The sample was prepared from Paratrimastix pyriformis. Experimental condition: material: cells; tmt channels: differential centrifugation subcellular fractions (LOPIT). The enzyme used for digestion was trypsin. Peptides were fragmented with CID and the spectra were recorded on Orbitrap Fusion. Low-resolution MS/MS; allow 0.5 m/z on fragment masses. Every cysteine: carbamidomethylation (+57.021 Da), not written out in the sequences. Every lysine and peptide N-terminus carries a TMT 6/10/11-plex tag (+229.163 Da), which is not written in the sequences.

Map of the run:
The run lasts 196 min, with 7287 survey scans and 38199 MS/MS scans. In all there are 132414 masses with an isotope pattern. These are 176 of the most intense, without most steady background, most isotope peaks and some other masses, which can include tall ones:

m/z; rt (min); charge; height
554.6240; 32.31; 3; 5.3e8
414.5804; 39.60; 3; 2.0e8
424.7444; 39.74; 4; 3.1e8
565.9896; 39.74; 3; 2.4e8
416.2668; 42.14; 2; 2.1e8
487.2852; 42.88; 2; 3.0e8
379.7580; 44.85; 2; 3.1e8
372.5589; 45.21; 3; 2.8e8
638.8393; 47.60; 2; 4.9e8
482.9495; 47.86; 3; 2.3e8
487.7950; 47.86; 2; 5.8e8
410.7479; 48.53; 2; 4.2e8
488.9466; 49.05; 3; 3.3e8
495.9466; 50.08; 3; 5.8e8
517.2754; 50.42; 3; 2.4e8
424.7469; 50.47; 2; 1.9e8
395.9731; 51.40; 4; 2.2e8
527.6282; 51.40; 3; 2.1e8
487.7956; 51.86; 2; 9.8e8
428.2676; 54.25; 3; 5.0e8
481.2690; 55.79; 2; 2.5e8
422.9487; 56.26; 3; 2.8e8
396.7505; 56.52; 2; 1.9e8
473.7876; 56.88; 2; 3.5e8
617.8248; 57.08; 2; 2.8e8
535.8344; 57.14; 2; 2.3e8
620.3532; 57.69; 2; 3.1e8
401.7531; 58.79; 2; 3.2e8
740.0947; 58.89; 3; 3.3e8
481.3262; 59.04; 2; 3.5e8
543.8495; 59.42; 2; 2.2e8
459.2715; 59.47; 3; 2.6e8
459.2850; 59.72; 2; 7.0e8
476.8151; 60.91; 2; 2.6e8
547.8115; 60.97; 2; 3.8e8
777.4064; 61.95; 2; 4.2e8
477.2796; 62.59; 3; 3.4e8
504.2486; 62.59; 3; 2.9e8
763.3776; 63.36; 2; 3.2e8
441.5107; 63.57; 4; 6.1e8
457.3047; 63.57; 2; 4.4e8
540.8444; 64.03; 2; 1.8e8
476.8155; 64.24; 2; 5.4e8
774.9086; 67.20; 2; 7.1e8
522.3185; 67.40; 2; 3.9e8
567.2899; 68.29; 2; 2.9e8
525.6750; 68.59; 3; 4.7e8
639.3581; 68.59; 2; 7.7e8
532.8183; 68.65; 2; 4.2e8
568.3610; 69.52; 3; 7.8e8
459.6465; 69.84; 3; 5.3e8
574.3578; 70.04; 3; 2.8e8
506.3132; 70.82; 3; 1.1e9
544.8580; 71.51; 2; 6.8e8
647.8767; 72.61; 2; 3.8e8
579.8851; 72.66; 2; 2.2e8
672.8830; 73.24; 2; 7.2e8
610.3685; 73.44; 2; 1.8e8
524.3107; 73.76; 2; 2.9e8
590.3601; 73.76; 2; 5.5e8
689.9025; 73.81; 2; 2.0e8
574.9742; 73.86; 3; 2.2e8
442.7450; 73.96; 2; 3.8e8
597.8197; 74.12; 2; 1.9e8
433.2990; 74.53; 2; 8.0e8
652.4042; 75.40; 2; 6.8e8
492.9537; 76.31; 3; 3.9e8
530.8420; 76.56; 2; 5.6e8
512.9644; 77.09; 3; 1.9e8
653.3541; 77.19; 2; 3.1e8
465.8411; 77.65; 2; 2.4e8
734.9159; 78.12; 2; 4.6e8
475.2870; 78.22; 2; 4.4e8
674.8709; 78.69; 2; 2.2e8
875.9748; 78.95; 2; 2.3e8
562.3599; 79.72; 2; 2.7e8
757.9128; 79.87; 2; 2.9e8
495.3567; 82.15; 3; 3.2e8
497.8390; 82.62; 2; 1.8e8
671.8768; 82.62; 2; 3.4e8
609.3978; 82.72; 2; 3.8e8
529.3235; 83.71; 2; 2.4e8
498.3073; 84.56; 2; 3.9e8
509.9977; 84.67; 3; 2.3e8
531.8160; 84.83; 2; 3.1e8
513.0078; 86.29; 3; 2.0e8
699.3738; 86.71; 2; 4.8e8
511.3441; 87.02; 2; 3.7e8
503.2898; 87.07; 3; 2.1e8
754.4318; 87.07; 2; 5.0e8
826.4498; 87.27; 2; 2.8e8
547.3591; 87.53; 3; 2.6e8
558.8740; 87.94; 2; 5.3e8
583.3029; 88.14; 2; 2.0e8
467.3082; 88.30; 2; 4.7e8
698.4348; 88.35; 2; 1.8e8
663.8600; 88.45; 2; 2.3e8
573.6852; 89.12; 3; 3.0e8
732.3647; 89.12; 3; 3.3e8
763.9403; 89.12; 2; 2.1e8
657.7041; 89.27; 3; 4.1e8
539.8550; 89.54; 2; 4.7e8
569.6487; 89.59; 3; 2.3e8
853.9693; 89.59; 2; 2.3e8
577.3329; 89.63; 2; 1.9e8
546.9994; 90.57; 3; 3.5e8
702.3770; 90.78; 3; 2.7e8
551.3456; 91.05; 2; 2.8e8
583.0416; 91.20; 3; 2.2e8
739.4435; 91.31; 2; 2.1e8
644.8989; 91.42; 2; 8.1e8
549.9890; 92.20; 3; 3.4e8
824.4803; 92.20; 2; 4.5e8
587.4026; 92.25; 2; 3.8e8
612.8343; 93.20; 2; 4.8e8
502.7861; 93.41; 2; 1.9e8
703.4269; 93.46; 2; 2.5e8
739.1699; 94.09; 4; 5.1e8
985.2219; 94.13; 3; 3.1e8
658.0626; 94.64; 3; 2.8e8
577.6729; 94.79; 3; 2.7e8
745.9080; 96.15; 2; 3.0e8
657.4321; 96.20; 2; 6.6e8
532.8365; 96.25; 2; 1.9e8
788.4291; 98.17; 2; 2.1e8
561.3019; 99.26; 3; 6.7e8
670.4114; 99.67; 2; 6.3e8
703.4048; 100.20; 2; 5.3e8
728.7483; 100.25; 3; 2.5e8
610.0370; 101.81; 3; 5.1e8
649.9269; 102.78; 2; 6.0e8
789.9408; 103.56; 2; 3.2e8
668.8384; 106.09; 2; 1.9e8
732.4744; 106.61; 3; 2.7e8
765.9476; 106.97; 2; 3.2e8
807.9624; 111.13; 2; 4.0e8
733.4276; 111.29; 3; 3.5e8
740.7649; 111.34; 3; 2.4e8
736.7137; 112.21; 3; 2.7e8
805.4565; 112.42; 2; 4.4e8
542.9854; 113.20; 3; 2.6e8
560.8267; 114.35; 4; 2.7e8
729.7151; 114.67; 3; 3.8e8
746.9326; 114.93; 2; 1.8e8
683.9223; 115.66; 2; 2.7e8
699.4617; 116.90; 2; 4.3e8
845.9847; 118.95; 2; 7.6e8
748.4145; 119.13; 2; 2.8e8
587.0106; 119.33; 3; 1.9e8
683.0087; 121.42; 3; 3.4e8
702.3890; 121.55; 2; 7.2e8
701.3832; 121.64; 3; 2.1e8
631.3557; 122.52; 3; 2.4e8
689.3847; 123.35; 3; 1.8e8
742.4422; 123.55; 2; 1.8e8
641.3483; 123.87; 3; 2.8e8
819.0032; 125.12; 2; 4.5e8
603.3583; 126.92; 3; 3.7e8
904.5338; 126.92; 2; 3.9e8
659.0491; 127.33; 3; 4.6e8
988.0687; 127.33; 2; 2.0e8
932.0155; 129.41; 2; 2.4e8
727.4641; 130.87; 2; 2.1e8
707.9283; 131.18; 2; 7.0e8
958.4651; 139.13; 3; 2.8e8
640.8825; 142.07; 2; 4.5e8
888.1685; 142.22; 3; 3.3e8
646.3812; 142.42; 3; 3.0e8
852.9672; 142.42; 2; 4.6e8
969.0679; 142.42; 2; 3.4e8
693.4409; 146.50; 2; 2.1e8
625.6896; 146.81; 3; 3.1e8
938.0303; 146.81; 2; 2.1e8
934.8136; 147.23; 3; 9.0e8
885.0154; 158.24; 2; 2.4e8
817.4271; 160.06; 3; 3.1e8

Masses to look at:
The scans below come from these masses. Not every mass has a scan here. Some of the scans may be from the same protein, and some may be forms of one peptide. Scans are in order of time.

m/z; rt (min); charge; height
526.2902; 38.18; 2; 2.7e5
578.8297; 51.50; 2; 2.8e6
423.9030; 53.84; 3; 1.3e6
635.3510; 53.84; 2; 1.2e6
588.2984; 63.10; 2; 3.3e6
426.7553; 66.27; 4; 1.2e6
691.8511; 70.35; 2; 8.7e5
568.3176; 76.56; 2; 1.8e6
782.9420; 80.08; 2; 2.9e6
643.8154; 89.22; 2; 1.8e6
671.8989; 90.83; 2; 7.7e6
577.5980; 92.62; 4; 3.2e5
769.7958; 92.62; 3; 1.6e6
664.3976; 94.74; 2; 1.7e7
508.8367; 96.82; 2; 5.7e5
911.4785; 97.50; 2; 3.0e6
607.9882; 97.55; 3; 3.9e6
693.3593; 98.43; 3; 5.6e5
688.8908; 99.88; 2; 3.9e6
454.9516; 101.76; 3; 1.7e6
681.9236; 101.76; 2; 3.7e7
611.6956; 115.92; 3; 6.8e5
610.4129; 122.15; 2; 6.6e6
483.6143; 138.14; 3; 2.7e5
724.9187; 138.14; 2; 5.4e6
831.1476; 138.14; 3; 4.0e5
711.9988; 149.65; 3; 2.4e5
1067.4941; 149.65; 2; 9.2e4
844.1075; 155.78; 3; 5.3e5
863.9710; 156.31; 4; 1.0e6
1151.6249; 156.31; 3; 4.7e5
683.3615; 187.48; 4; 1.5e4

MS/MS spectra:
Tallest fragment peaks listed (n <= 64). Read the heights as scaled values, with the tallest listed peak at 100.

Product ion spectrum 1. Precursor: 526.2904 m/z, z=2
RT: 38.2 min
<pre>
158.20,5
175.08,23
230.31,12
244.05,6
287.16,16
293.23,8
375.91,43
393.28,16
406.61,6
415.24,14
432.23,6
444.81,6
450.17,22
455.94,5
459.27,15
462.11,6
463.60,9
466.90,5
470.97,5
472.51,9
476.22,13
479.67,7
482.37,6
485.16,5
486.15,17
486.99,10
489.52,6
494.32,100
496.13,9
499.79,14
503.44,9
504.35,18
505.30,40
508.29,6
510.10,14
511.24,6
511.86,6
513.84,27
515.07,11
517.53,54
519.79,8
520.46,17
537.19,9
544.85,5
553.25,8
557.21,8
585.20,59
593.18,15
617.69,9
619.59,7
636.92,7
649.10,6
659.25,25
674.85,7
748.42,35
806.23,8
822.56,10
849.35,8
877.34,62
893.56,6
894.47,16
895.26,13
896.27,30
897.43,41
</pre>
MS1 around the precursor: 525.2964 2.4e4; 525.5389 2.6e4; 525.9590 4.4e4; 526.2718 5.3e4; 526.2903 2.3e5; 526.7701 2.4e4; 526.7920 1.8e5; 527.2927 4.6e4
Peak labels: 877.34 b6; 585.20 b4; 517.53 p-H2O++; 748.42 b5; 175.08 y1; 450.17 y3-NH3; 486.15 b3; 287.16 b1; 415.24 b2
First choice: GQAVYER, probability 95%

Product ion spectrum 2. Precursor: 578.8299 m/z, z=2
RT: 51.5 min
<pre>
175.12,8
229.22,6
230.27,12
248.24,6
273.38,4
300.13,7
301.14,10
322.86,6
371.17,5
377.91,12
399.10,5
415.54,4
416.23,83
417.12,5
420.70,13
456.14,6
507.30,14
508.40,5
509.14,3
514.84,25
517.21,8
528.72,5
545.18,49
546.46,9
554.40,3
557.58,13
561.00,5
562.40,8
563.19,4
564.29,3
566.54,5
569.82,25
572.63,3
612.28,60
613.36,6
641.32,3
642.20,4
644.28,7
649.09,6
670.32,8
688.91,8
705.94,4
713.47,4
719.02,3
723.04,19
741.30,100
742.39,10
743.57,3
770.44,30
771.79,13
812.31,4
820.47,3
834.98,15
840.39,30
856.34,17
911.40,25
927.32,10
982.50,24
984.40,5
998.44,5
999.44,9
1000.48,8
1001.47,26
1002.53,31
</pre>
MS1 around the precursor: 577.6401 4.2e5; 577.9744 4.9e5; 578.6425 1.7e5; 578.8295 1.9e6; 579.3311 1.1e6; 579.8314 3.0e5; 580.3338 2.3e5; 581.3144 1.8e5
Peak labels: 741.30 y7; 416.23 y4 or b2; 612.28 y6; 545.18 b3; 840.39 b6; 569.82 p-H2O++; 911.40 b7; 982.50 b8; 856.34 y8; 742.39 y7 M+1; 301.14 b1; 517.21 a3; 175.12 y1; 300.13 y3-NH3; 613.36 y6 M+1; 371.17 y7++; 642.20 b4
First choice: ADEPVVAAR, probability 99%

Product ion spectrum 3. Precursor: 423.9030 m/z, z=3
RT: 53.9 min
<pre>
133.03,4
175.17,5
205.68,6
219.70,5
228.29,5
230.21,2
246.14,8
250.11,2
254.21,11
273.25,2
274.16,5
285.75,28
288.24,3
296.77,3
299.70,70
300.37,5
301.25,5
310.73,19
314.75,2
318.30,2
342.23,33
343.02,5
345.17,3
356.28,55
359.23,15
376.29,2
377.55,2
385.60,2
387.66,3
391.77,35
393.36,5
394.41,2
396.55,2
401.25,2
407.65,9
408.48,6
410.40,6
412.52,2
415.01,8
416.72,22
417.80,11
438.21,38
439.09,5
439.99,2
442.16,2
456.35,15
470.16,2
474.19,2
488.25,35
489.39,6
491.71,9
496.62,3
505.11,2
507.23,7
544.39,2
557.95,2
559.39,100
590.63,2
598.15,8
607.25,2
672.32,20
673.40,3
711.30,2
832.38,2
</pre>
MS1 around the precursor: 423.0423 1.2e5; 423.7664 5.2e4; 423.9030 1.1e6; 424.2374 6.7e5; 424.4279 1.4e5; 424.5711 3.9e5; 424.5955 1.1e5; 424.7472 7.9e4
Peak labels: 559.39 y5; 299.70 b3++; 356.28 b4++; 438.21 b2; 391.77 b5++; 488.25 y4; 416.72 y7++; 672.32 y6; 359.23 y3; 456.35 b6++; 407.65 y7-H2O++; 491.71 b7++; 598.15 b3; 489.39 y4 M+1; 301.25 b1; 439.09 b2 M+1; 175.17 y1; 219.70 b2++; 673.40 y6 M+1; 288.24 y2; 832.38 y7; 711.30 b4
First choice: AHCLAEALR, probability 99%

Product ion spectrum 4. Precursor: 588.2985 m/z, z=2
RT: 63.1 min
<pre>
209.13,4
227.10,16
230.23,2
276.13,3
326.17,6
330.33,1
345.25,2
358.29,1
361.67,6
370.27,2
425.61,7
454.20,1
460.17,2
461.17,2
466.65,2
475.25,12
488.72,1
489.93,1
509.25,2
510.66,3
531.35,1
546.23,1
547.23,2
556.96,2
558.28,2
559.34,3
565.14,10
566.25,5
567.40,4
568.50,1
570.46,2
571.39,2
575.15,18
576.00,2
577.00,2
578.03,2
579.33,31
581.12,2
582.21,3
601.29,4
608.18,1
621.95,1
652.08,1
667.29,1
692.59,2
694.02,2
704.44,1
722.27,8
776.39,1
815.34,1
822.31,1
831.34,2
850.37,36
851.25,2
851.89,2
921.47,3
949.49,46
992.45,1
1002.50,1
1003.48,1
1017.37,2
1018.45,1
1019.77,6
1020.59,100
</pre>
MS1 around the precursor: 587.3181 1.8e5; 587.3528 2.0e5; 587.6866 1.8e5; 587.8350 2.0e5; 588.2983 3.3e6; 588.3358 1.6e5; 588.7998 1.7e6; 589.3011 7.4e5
Peak labels: 1020.59 b7; 949.49 b6; 850.37 b5; 579.33 p-H2O++; 575.15 b3; 227.10 y2; 722.27 b4; 326.17 y3; 209.13 y2-H2O; 601.29 y5; 921.47 a6; 851.25 b5 M+1; 345.25 b1; 831.34 y7; 558.28 b3-NH3; 576.00 b3 M+1
First choice: DTEFQVAH, probability 99%

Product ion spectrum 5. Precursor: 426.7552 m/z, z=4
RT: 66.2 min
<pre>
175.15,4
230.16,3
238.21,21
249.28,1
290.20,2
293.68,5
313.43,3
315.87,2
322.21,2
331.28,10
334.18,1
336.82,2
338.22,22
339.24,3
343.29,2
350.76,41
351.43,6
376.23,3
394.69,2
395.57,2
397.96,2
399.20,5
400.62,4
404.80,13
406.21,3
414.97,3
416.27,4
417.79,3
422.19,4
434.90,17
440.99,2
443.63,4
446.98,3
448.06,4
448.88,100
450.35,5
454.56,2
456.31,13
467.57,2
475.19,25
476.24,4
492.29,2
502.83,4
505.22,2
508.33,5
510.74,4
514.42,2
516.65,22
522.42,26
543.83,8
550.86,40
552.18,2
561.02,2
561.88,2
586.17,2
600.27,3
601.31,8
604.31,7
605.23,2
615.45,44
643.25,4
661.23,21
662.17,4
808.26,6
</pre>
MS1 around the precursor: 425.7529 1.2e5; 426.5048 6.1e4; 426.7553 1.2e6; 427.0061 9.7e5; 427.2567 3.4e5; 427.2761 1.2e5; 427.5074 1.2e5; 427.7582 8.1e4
Peak labels: 448.88 b4++; 615.45 b7++; 350.76 b2++; 550.86 b6++; 522.42 b5++; 475.19 y3; 338.22 y2; 661.23 y5; 238.21 y3++; 456.31 b8+++; 404.80 y6++; 331.28 y5++; 604.31 y4; 808.26 y6; 476.24 y3 M+1; 175.15 y1; 662.17 y5 M+1; 502.83 y8++; 605.23 y4 M+1
First choice: LKPVFGEHYR, probability 99%

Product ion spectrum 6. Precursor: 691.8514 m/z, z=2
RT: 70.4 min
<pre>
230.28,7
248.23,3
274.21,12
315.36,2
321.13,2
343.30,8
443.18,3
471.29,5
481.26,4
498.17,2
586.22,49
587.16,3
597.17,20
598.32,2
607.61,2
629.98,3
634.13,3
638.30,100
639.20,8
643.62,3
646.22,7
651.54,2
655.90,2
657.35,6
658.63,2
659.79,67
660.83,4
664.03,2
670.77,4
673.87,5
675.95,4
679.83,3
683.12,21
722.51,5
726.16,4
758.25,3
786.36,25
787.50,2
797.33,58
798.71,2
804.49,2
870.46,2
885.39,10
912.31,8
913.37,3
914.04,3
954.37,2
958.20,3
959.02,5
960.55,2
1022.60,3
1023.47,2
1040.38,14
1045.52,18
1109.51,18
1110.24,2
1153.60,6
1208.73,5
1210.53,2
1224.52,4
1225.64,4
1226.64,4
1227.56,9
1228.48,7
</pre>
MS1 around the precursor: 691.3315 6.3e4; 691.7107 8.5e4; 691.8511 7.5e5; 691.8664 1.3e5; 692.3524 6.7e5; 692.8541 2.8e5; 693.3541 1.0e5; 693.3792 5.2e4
Peak labels: 797.33 y6; 586.22 b3; 786.36 b5; 683.12 p-H2O++; 597.17 y4; 1045.52 b7; 1040.38 y8; 885.39 b6; 343.30 b1; 912.31 y7; 657.35 b4; 471.29 b2; 913.37 y7 M+1; 587.16 b3 M+1; 315.36 a1; 498.17 y3; 321.13 y2-NH3; 598.32 y4 M+1; 787.50 b5 M+1
First choice: LQDAEVCYR, probability 99%

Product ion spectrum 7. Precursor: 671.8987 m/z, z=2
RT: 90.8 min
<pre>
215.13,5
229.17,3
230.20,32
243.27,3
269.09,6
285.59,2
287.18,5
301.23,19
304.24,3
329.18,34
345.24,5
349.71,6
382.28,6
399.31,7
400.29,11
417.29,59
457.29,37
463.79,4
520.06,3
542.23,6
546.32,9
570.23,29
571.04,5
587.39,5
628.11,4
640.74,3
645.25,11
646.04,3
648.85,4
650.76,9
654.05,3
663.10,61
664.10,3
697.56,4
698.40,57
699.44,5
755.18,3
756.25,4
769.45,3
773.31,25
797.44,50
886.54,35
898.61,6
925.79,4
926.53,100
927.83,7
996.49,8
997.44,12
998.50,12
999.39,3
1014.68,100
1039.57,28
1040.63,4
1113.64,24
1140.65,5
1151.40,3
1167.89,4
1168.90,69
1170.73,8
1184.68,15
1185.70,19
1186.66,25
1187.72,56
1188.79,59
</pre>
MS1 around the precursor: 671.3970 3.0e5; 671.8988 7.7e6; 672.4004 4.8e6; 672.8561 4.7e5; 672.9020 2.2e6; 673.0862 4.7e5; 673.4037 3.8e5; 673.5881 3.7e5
Peak labels: 1014.68 y8; 926.53 b6; 663.10 p-H2O++; 417.29 y3; 698.40 b4; 797.44 b5; 457.29 b2; 886.54 y7; 329.18 b1; 570.23 b3; 1039.57 b7; 773.31 y6; 301.23 a1; 997.44 y8-NH3; 645.25 y5; 400.29 y3-NH3; 546.32 y4; 996.49 y8-H2O; 542.23 a3; 898.61 a6; 287.18 y2-NH3; 699.44 b4 M+1; 1140.65 a8; 571.04 b3 M+1; 1040.63 b7 M+1; 769.45 a5; 304.24 y2
First choice: VQLQVELER, probability 99%

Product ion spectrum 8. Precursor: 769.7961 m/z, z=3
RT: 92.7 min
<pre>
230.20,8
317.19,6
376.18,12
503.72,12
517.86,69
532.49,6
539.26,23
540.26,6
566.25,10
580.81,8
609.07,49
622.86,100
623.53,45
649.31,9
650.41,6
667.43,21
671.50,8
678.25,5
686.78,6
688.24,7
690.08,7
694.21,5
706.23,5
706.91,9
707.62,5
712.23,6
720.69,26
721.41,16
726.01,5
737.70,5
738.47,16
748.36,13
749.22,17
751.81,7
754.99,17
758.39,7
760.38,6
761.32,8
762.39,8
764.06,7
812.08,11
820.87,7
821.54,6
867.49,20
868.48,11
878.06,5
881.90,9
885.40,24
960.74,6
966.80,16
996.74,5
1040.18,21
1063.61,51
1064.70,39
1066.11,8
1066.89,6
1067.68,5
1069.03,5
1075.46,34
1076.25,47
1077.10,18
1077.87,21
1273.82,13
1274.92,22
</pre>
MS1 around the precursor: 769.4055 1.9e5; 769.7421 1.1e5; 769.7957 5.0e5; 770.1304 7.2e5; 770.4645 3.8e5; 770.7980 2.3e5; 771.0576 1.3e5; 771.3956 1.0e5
Peak labels: 622.86 b8++; 517.86 b6++; 1063.61 y7; 1064.70 y7 M+1; 885.40 b13++; 539.26 y2; 667.43 y3; 867.49 y5; 966.80 b14++ or y6; 721.41 b10++; 1273.82 y9; 748.36 y4-H2O; 376.18 y1; 868.48 y5 M+1; 812.08 b12-H2O++; 566.25 b7++; 881.90 y11++; 649.31 y3-H2O or a5; 671.50 b9++; 762.39 b11-H2O++; 820.87 b12++; 764.06 p-H2O+++; 540.26 y2 M+1; 532.49 y7++; 317.19 b1; 960.74 y13++
First choice: SAGTMKPLPVTVQYK, probability 99%

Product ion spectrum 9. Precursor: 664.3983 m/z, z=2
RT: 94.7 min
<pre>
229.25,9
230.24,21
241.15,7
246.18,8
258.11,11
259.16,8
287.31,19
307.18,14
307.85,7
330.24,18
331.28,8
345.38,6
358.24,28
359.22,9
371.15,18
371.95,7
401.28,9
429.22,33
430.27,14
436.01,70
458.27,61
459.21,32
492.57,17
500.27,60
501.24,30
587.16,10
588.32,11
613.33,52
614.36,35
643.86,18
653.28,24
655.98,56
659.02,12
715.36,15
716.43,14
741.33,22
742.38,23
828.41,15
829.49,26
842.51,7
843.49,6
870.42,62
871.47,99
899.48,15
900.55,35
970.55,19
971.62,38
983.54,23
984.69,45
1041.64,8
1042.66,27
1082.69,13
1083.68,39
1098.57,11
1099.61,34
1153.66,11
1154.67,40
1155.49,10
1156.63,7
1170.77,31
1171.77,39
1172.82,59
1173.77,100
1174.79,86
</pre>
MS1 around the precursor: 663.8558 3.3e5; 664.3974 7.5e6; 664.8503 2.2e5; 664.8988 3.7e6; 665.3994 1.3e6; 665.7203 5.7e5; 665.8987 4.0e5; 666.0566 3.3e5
Peak labels: 870.42 b7; 458.27 y4; 500.27 b4; 613.33 b5; 429.22 b3; 358.24 b2 or y6++; 983.54 b8; 741.33 b6; 970.55 y9; 330.24 a2; 899.48 y8; 828.41 y7; 715.36 y6; 1082.69 b9; 1153.66 b10; 401.28 a3; 1041.64 y10; 246.18 y2; 842.51 a7; 345.38 y3
First choice: GAAALQELVAR, probability 99%

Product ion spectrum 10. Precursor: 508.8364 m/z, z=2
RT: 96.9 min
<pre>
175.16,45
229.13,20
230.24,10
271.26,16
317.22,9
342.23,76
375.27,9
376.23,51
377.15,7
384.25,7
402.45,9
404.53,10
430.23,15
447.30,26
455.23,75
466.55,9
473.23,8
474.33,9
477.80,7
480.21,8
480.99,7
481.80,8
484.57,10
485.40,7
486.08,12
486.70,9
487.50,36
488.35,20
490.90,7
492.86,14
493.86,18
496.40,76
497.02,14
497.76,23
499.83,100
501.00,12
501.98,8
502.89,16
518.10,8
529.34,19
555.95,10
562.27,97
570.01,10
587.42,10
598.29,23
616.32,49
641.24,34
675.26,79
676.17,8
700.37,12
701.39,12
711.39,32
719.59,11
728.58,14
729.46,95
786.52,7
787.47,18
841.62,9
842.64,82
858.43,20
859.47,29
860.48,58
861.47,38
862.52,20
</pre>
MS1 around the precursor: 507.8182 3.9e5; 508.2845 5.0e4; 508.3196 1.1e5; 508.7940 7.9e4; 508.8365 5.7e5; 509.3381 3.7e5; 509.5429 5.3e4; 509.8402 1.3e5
Peak labels: 499.83 p-H2O++; 729.46 b5; 842.64 b6; 616.32 b4; 175.16 y1; 598.29 b4-H2O; 488.35 y4; 529.34 b3; 430.23 b2; 700.37 y6; 587.42 y5; 317.22 b1; 384.25 y3-NH3
First choice: SLVSILR, probability 90%

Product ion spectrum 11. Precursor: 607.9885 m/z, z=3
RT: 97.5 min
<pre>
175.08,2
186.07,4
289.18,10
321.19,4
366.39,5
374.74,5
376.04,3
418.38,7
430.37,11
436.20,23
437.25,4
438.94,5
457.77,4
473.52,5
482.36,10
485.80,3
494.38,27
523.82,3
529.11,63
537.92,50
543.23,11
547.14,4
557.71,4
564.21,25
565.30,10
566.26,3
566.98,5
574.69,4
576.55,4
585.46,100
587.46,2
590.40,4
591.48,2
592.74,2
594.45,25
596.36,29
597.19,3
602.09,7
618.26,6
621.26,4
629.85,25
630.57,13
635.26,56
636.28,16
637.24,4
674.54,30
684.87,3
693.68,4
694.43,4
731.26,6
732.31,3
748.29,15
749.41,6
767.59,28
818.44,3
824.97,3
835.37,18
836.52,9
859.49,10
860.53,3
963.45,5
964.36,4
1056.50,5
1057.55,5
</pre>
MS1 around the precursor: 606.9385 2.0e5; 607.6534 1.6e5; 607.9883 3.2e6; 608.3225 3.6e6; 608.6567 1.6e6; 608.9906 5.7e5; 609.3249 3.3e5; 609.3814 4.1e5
Peak labels: 585.46 b9-H2O++; 529.11 b8-H2O++; 635.26 y5; 537.92 b8++; 674.54 b4; 767.59 b12++; 494.38 b7++; 564.21 y4; 629.85 b10++; 594.45 b9++; 436.20 y3; 835.37 y7; 636.28 y5 M+1; 748.29 y6; 430.37 b2 or b6++; 543.23 b3; 859.49 b6; 565.30 y4 M+1; 482.36 y8++; 289.18 y2; 836.52 y7 M+1; 749.41 y6 M+1; 618.26 y5-NH3; 963.45 y8; 1056.50 b8-H2O; 574.69 y10++; 437.25 y3 M+1; 964.36 y8 M+1; 860.53 b6 M+1; 175.08 y1
First choice: AELMGQQSLAQFNR, probability 99%

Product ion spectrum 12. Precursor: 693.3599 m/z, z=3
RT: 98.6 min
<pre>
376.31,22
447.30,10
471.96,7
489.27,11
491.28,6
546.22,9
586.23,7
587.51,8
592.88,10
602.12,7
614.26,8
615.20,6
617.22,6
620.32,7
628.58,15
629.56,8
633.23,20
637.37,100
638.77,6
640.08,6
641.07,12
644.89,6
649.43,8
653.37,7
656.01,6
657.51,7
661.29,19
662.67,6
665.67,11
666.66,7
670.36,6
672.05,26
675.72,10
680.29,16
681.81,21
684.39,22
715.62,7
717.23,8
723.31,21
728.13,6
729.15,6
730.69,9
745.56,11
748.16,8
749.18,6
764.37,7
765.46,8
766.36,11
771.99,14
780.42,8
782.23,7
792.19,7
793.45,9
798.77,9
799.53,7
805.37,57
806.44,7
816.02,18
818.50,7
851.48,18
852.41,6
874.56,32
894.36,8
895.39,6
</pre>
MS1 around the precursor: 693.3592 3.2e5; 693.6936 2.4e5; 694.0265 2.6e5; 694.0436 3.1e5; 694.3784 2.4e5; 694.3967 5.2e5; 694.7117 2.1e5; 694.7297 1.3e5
Peak labels: 637.37 y11++; 805.37 b5; 874.56 y15++; 723.31 b11++; 633.23 y5; 771.99 b12++; 641.07 b10-H2O++; 592.88 b9++; 894.36 y7; 780.42 y6; 806.44 b5 M+1; 895.39 y7 M+1
First choice: TIITM[Oxidation]PPGQNFPM[Oxidation]DVR, probability 90%

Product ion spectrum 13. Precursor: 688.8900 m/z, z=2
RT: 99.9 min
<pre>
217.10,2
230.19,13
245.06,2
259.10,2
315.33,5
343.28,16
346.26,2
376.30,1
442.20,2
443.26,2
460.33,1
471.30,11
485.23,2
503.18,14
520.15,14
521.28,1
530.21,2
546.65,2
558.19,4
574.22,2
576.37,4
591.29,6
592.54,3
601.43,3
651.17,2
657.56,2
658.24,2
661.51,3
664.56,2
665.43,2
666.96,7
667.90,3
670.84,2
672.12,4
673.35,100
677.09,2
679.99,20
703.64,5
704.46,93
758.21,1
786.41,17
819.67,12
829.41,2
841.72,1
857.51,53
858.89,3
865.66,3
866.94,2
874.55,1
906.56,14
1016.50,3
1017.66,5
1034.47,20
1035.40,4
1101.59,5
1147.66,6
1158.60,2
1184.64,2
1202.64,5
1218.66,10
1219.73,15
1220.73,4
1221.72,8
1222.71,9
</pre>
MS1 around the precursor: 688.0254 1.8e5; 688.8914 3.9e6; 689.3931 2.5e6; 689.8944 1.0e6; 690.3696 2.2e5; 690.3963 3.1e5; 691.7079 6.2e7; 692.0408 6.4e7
Peak labels: 673.35 b4; 704.46 y6; 857.51 b6; 679.99 p-H2O++; 1034.47 y9; 786.41 b5; 343.28 b1; 503.18 y4-NH3; 520.15 y4; 906.56 y8; 471.30 b2; 591.29 y5; 1101.59 b8; 315.33 a1; 1202.64 b9; 1035.40 y9 M+1; 558.19 b3; 1016.50 y9-H2O; 829.41 a6; 1184.64 b9-H2O; 259.10 y2-NH3; 521.28 y4 M+1
First choice: LQSDLAPFTR, probability 99%

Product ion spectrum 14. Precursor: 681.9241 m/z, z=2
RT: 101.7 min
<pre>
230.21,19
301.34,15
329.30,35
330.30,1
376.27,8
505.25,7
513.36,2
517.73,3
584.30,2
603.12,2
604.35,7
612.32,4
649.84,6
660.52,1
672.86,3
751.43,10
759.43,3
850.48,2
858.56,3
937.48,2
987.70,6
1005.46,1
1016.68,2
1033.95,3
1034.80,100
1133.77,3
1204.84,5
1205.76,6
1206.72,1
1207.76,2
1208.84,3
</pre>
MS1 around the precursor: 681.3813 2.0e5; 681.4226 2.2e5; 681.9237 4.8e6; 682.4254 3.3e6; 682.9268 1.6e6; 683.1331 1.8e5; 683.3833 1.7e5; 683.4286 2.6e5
Peak labels: 1034.80 y7; 329.30 b1; 301.34 a1; 751.43 y4; 376.27 y1; 505.25 y2; 604.35 y3; 987.70 b7; 612.32 b4; 517.73 y7++; 672.86 p-H2O++; 858.56 b6; 759.43 b5; 850.48 y5; 1016.68 y7-H2O; 513.36 b3
First choice: VPSVFVEK, probability 99%

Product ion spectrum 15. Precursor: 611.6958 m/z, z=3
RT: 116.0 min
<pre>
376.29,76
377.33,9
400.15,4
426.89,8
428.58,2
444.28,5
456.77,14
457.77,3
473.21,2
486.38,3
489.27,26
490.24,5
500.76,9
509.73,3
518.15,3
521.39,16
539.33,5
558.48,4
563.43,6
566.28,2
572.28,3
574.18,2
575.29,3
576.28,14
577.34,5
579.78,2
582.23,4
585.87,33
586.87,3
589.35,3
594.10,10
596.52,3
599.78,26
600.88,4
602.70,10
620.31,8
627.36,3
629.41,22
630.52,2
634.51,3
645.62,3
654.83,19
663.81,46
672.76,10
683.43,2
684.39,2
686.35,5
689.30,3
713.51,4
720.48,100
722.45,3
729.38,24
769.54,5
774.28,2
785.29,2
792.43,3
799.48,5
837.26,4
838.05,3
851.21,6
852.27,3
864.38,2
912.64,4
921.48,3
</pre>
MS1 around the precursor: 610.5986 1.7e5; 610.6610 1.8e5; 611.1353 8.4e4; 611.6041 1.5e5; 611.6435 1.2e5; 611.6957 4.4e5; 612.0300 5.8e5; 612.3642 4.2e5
Peak labels: 720.48 b13-H2O++; 376.29 y1; 663.81 b12-H2O++; 585.87 b10++; 489.27 y2; 729.38 b13++; 629.41 b11++; 521.39 b9++; 576.28 y3; 456.77 b8++; 672.76 b12++; 377.33 y1 M+1; 799.48 b7; 686.35 b6; 577.34 y3 M+1; 490.24 y2 M+1; 912.64 b8; 921.48 y6; 792.43 y5; 473.21 b3
First choice: TAAAAALLEESSLK, probability 99%

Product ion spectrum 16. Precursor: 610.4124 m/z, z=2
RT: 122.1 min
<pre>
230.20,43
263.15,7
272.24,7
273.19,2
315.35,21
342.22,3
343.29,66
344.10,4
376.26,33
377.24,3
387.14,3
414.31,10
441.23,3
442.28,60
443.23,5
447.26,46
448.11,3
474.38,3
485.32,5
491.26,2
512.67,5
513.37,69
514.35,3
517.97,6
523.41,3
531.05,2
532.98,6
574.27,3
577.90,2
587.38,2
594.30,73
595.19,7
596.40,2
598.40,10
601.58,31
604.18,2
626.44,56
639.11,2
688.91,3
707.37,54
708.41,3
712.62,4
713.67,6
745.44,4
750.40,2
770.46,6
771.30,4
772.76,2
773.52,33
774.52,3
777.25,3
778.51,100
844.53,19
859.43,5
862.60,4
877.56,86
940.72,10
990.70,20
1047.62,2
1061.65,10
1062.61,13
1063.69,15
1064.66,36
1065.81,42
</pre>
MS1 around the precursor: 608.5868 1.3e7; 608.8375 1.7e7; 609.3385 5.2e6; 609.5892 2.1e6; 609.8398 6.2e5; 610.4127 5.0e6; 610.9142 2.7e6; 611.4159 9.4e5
Peak labels: 778.51 y5; 877.56 y6; 594.30 y3; 513.37 b3; 343.29 b1; 442.28 b2; 626.44 b4; 707.37 y4; 447.26 y2; 376.26 y1; 773.52 b5; 601.58 p-H2O++; 315.35 a1; 844.53 b6; 414.31 a2; 598.40 a4; 595.19 y3 M+1; 485.32 a3; 443.23 b2 M+1; 377.24 y1 M+1; 514.35 b3 M+1; 708.41 y4 M+1; 774.52 b5 M+1; 448.11 y2 M+1
First choice: LVALFAK, probability 99%

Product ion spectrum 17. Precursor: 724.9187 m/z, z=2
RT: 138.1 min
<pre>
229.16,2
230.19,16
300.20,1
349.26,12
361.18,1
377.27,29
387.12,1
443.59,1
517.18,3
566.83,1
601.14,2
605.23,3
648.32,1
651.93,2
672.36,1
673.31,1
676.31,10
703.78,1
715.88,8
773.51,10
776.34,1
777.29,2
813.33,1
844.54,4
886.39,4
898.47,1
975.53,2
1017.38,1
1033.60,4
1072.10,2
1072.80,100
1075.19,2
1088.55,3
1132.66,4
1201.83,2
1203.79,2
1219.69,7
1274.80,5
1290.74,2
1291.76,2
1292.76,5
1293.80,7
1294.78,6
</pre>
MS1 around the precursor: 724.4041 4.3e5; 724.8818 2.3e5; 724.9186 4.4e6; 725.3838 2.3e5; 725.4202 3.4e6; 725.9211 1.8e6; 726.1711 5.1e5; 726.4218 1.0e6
Peak labels: 1072.80 y10; 377.27 b1; 349.26 a1; 773.51 y7 or b5; 676.31 b4 or y6; 715.88 p-H2O++; 1274.80 b10; 1033.60 b7; 886.39 b6; 844.54 y8; 1132.66 b8; 605.23 b3; 1203.79 b9; 975.53 y9
First choice: FPMAPLFVAAR, probability 99%

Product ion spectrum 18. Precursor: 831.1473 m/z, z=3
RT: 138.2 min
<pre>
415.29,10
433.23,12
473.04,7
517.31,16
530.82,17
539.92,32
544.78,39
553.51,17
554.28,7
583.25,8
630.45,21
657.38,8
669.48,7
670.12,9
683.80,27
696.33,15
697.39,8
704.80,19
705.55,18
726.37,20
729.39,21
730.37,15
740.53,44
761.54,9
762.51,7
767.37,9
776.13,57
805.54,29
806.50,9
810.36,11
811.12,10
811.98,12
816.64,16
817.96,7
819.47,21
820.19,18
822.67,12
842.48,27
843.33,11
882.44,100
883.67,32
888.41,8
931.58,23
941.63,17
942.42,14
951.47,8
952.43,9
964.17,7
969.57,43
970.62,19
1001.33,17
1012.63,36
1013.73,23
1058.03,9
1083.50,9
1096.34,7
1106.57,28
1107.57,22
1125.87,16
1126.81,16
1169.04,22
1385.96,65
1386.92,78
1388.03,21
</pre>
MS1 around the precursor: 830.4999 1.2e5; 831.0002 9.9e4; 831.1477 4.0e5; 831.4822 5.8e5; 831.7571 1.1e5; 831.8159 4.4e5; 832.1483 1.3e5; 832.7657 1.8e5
Peak labels: 882.44 b7; 1385.96 y12; 776.13 b13++; 740.53 b12++; 969.57 b8; 1012.63 y9; 805.54 y14++; 1106.57 b9; 683.80 b11++; 842.48 y7; 931.58 b16++; 1013.73 y9 M+1; 1107.57 b9 M+1; 630.45 y5; 729.39 y6; 970.62 b8 M+1; 941.63 y8; 1125.87 y10; 517.31 y4; 816.64 b14-H2O++; 696.33 b5; 843.33 y7 M+1; 415.29 b2; 767.37 b6; 952.43 b8-NH3; 951.47 b8-H2O; 583.25 b4; 697.39 b5 M+1; 1096.34 y20++
First choice: ANPALADSHPYIAVLVLQTIR, probability 99%

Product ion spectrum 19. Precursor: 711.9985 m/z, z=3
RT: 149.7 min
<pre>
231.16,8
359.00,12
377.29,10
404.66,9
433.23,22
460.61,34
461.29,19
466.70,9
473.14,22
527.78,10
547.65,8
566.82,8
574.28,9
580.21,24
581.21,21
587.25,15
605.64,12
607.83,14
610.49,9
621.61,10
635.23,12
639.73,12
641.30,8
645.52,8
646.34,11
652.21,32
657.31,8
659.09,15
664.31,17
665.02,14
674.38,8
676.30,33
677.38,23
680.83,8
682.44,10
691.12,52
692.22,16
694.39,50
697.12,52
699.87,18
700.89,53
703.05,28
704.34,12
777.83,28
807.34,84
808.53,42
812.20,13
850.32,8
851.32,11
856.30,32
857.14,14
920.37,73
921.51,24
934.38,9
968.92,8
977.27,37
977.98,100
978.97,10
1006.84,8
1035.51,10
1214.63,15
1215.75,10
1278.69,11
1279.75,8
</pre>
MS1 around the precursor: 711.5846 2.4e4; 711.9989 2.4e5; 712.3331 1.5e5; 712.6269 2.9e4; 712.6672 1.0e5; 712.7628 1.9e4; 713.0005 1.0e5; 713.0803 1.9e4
Peak labels: 807.34 b5; 920.37 b6 or b13++; 808.53 b5 M+1; 977.27 b14++; 676.30 b4; 856.30 y6; 777.83 b11++; 580.21 y4; 433.23 y3; 664.31 y10++; 607.83 y9++; 857.14 y6 M+1; 704.34 b10-H2O++; 639.73 b9++; 1278.69 b9; 851.32 b12++; 377.29 b1; 1035.51 b7; 566.82 b8-H2O++; 1279.75 b9 M+1; 968.92 b14-NH3++
First choice: FLGEMIDDQFEFHNY, probability 99%

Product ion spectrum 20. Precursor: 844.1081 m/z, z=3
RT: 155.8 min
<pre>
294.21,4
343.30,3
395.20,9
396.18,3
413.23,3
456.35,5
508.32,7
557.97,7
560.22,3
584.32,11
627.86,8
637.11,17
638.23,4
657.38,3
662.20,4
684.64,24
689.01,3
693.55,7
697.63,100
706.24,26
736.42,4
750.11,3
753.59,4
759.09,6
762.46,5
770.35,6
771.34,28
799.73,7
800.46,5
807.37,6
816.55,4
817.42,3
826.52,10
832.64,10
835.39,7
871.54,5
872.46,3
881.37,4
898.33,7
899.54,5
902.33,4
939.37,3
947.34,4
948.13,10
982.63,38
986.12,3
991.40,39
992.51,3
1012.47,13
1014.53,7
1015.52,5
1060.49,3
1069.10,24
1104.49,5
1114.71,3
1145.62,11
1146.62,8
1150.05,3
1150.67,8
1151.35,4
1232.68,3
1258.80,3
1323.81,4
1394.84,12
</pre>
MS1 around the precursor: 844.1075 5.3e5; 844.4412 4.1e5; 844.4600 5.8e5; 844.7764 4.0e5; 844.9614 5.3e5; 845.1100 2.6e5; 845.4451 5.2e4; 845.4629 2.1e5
Peak labels: 684.64 b12-H2O++; 637.11 b11++; 1012.47 b17++; 1145.62 y9; 395.20 y3; 627.86 b11-H2O++; 1146.62 y9 M+1; 693.55 b12++; 508.32 y4; 1014.53 y8; 759.09 b13++; 871.54 b7; 1015.52 y8 M+1; 736.42 y6; 816.55 b14++; 657.38 b5; 872.46 b7 M+1; 1114.71 b9; 396.18 y3 M+1
First choice: AVSGLLTNEGTLMDYVEIYGR, probability 90%

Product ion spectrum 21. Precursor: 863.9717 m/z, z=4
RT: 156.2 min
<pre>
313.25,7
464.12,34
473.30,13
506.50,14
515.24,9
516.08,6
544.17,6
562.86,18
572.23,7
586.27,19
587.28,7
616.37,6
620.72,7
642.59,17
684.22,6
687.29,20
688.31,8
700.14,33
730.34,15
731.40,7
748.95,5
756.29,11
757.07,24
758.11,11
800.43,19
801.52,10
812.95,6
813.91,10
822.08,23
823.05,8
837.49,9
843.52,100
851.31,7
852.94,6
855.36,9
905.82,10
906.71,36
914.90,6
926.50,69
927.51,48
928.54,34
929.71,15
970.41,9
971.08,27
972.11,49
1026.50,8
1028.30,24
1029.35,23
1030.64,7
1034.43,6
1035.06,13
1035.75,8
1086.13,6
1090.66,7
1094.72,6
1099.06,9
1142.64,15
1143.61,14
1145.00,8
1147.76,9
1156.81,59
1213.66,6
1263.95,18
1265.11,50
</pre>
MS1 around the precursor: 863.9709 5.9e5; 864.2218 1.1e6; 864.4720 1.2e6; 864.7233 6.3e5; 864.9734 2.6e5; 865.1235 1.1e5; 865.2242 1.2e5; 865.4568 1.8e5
Peak labels: 926.50 y7; 927.51 y7 M+1; 700.14 y9++; 1028.30 b16++; 822.08 b12++; 687.29 b4; 800.43 b5; 642.59 y8++; 1142.64 b8; 730.34 y5; 1035.06 y15++; 905.82 y13++ or b14-H2O++; 801.52 b5 M+1; 515.24 b7++; 970.41 y14++; 1099.06 y16++; 688.31 b4 M+1; 731.40 y5 M+1; 544.17 y4; 616.37 b3; 914.90 b14++
First choice: WAEALQTLDQQEADIIDKPVWLQQR, probability 99%

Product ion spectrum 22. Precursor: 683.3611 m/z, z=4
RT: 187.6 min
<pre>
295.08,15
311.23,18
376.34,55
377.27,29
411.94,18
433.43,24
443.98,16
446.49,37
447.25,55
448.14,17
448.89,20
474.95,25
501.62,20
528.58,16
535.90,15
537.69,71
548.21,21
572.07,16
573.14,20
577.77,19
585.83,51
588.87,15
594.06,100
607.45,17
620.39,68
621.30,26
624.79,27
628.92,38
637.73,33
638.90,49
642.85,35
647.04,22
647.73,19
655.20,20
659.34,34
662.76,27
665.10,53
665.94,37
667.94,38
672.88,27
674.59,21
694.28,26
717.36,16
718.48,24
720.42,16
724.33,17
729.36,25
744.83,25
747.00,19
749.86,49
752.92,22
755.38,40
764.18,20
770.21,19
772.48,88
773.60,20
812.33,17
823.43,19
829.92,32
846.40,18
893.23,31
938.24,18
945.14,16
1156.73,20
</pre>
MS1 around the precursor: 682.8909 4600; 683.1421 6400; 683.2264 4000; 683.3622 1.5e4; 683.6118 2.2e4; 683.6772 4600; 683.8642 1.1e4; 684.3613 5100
Peak labels: 594.06 b10++; 376.34 y1; 447.25 y2; 585.83 y8++; 637.73 b11++; 694.28 y4; 729.36 y10++; 823.43 y5; 448.14 y2 M+1; 607.45 y3; 717.36 b5
First choice: FLVAGIGDALSTWFEAESCAK, probability 99%

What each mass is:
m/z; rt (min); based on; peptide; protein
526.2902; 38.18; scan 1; GQAVYER; N-terminal acetyltransferase A complex auxiliary subunit NAA15 (A0ABQ8UAQ7)
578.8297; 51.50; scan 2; ADEPVVAAR; N-terminal acetyltransferase A complex auxiliary subunit NAA15 (A0ABQ8UAQ7)
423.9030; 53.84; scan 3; AHCLAEALR; Membrane-associated apoptosis protein (A0ABQ8UUG7)
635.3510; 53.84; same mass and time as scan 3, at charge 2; AHCLAEALR; Membrane-associated apoptosis protein (A0ABQ8UUG7)
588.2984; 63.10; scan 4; DTEFQVAH; Translocon-associated protein subunit beta (A0ABQ8UXJ0)
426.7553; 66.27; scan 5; LKPVFGEHYR; Choline-binding surface protein A (A0ABQ8UFR4)
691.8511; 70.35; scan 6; LQDAEVCYR; N-terminal acetyltransferase A complex auxiliary subunit NAA15 (A0ABQ8UAQ7)
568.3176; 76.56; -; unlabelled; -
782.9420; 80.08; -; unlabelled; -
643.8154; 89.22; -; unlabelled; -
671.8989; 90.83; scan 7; VQLQVELER; N-terminal acetyltransferase A complex auxiliary subunit NAA15 (A0ABQ8UAQ7)
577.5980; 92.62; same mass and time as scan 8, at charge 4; SAGTMKPLPVTVQYK; Translocon-associated protein subunit beta (A0ABQ8UXJ0)
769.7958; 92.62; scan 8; SAGTMKPLPVTVQYK; Translocon-associated protein subunit beta (A0ABQ8UXJ0)
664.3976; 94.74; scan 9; GAAALQELVAR; N-terminal acetyltransferase A complex auxiliary subunit NAA15 (A0ABQ8UAQ7)
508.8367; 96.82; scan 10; SLVSILR; Choline-binding surface protein A (A0ABQ8UFR4)
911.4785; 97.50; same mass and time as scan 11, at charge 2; AELMGQQSLAQFNR; N-terminal acetyltransferase A complex auxiliary subunit NAA15 (A0ABQ8UAQ7)
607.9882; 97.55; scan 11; AELMGQQSLAQFNR; N-terminal acetyltransferase A complex auxiliary subunit NAA15 (A0ABQ8UAQ7)
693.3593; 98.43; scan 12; TIITM[Oxidation]PPGQNFPM[Oxidation]DVR; Translocon-associated protein subunit beta (A0ABQ8UXJ0)
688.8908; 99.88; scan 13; LQSDLAPFTR; Membrane-associated apoptosis protein (A0ABQ8UUG7)
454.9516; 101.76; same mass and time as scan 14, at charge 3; VPSVFVEK; Translocon-associated protein subunit beta (A0ABQ8UXJ0)
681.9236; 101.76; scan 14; VPSVFVEK; Translocon-associated protein subunit beta (A0ABQ8UXJ0)
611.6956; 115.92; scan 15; TAAAAALLEESSLK; N-terminal acetyltransferase A complex auxiliary subunit NAA15 (A0ABQ8UAQ7)
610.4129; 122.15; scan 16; LVALFAK; N-terminal acetyltransferase A complex auxiliary subunit NAA15 (A0ABQ8UAQ7)
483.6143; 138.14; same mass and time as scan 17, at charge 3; FPMAPLFVAAR; N-terminal acetyltransferase A complex auxiliary subunit NAA15 (A0ABQ8UAQ7)
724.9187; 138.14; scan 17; FPMAPLFVAAR; N-terminal acetyltransferase A complex auxiliary subunit NAA15 (A0ABQ8UAQ7)
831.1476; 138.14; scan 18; ANPALADSHPYIAVLVLQTIR; Choline-binding surface protein A (A0ABQ8UFR4)
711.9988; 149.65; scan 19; FLGEMIDDQFEFHNY; N-terminal acetyltransferase A complex auxiliary subunit NAA15 (A0ABQ8UAQ7)
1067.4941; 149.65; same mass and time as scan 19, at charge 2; FLGEMIDDQFEFHNY; N-terminal acetyltransferase A complex auxiliary subunit NAA15 (A0ABQ8UAQ7)
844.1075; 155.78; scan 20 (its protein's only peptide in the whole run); AVSGLLTNEGTLMDYVEIYGR; Alcohol dehydrogenase (A0ABQ8UKW2) (rests on one peptide)
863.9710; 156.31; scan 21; WAEALQTLDQQEADIIDKPVWLQQR; N-terminal acetyltransferase A complex auxiliary subunit NAA15 (A0ABQ8UAQ7)
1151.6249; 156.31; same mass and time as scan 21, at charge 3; WAEALQTLDQQEADIIDKPVWLQQR; N-terminal acetyltransferase A complex auxiliary subunit NAA15 (A0ABQ8UAQ7)
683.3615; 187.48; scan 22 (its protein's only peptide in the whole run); FLVAGIGDALSTWFEAESCAK; Glycerol dehydrogenase (A0ABQ8UFL2) (rests on one peptide)

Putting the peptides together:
- Scans 1, 2, 6, 7, 9, 11, 15, 16, 17, 19 and 21: 11 peptides of N-terminal acetyltransferase A complex auxiliary subunit NAA15 (PAPYR_9584, A0ABQ8UAQ7). These scans cover residues 207-240, 250-258, 472-487, 531-545, 692-705, 809-822, 884-894, 899-909 and 956-962 of its 982 residues.
- Scans 3 and 13: 2 peptides of Membrane-associated apoptosis protein (PAPYR_1946, A0ABQ8UUG7). These scans cover residues 128-137 and 710-718 of its 1672 residues.
- Scans 4, 8, 12 and 14: 4 peptides of Translocon-associated protein subunit beta (PAPYR_460, A0ABQ8UXJ0). These scans cover residues 32-55, 116-130 and 140-147 of its 206 residues.
- Scans 5, 10 and 18: 3 peptides of Choline-binding surface protein A (PAPYR_6224, A0ABQ8UFR4). These scans cover residues 35-44, 160-166 and 549-569 of its 1058 residues.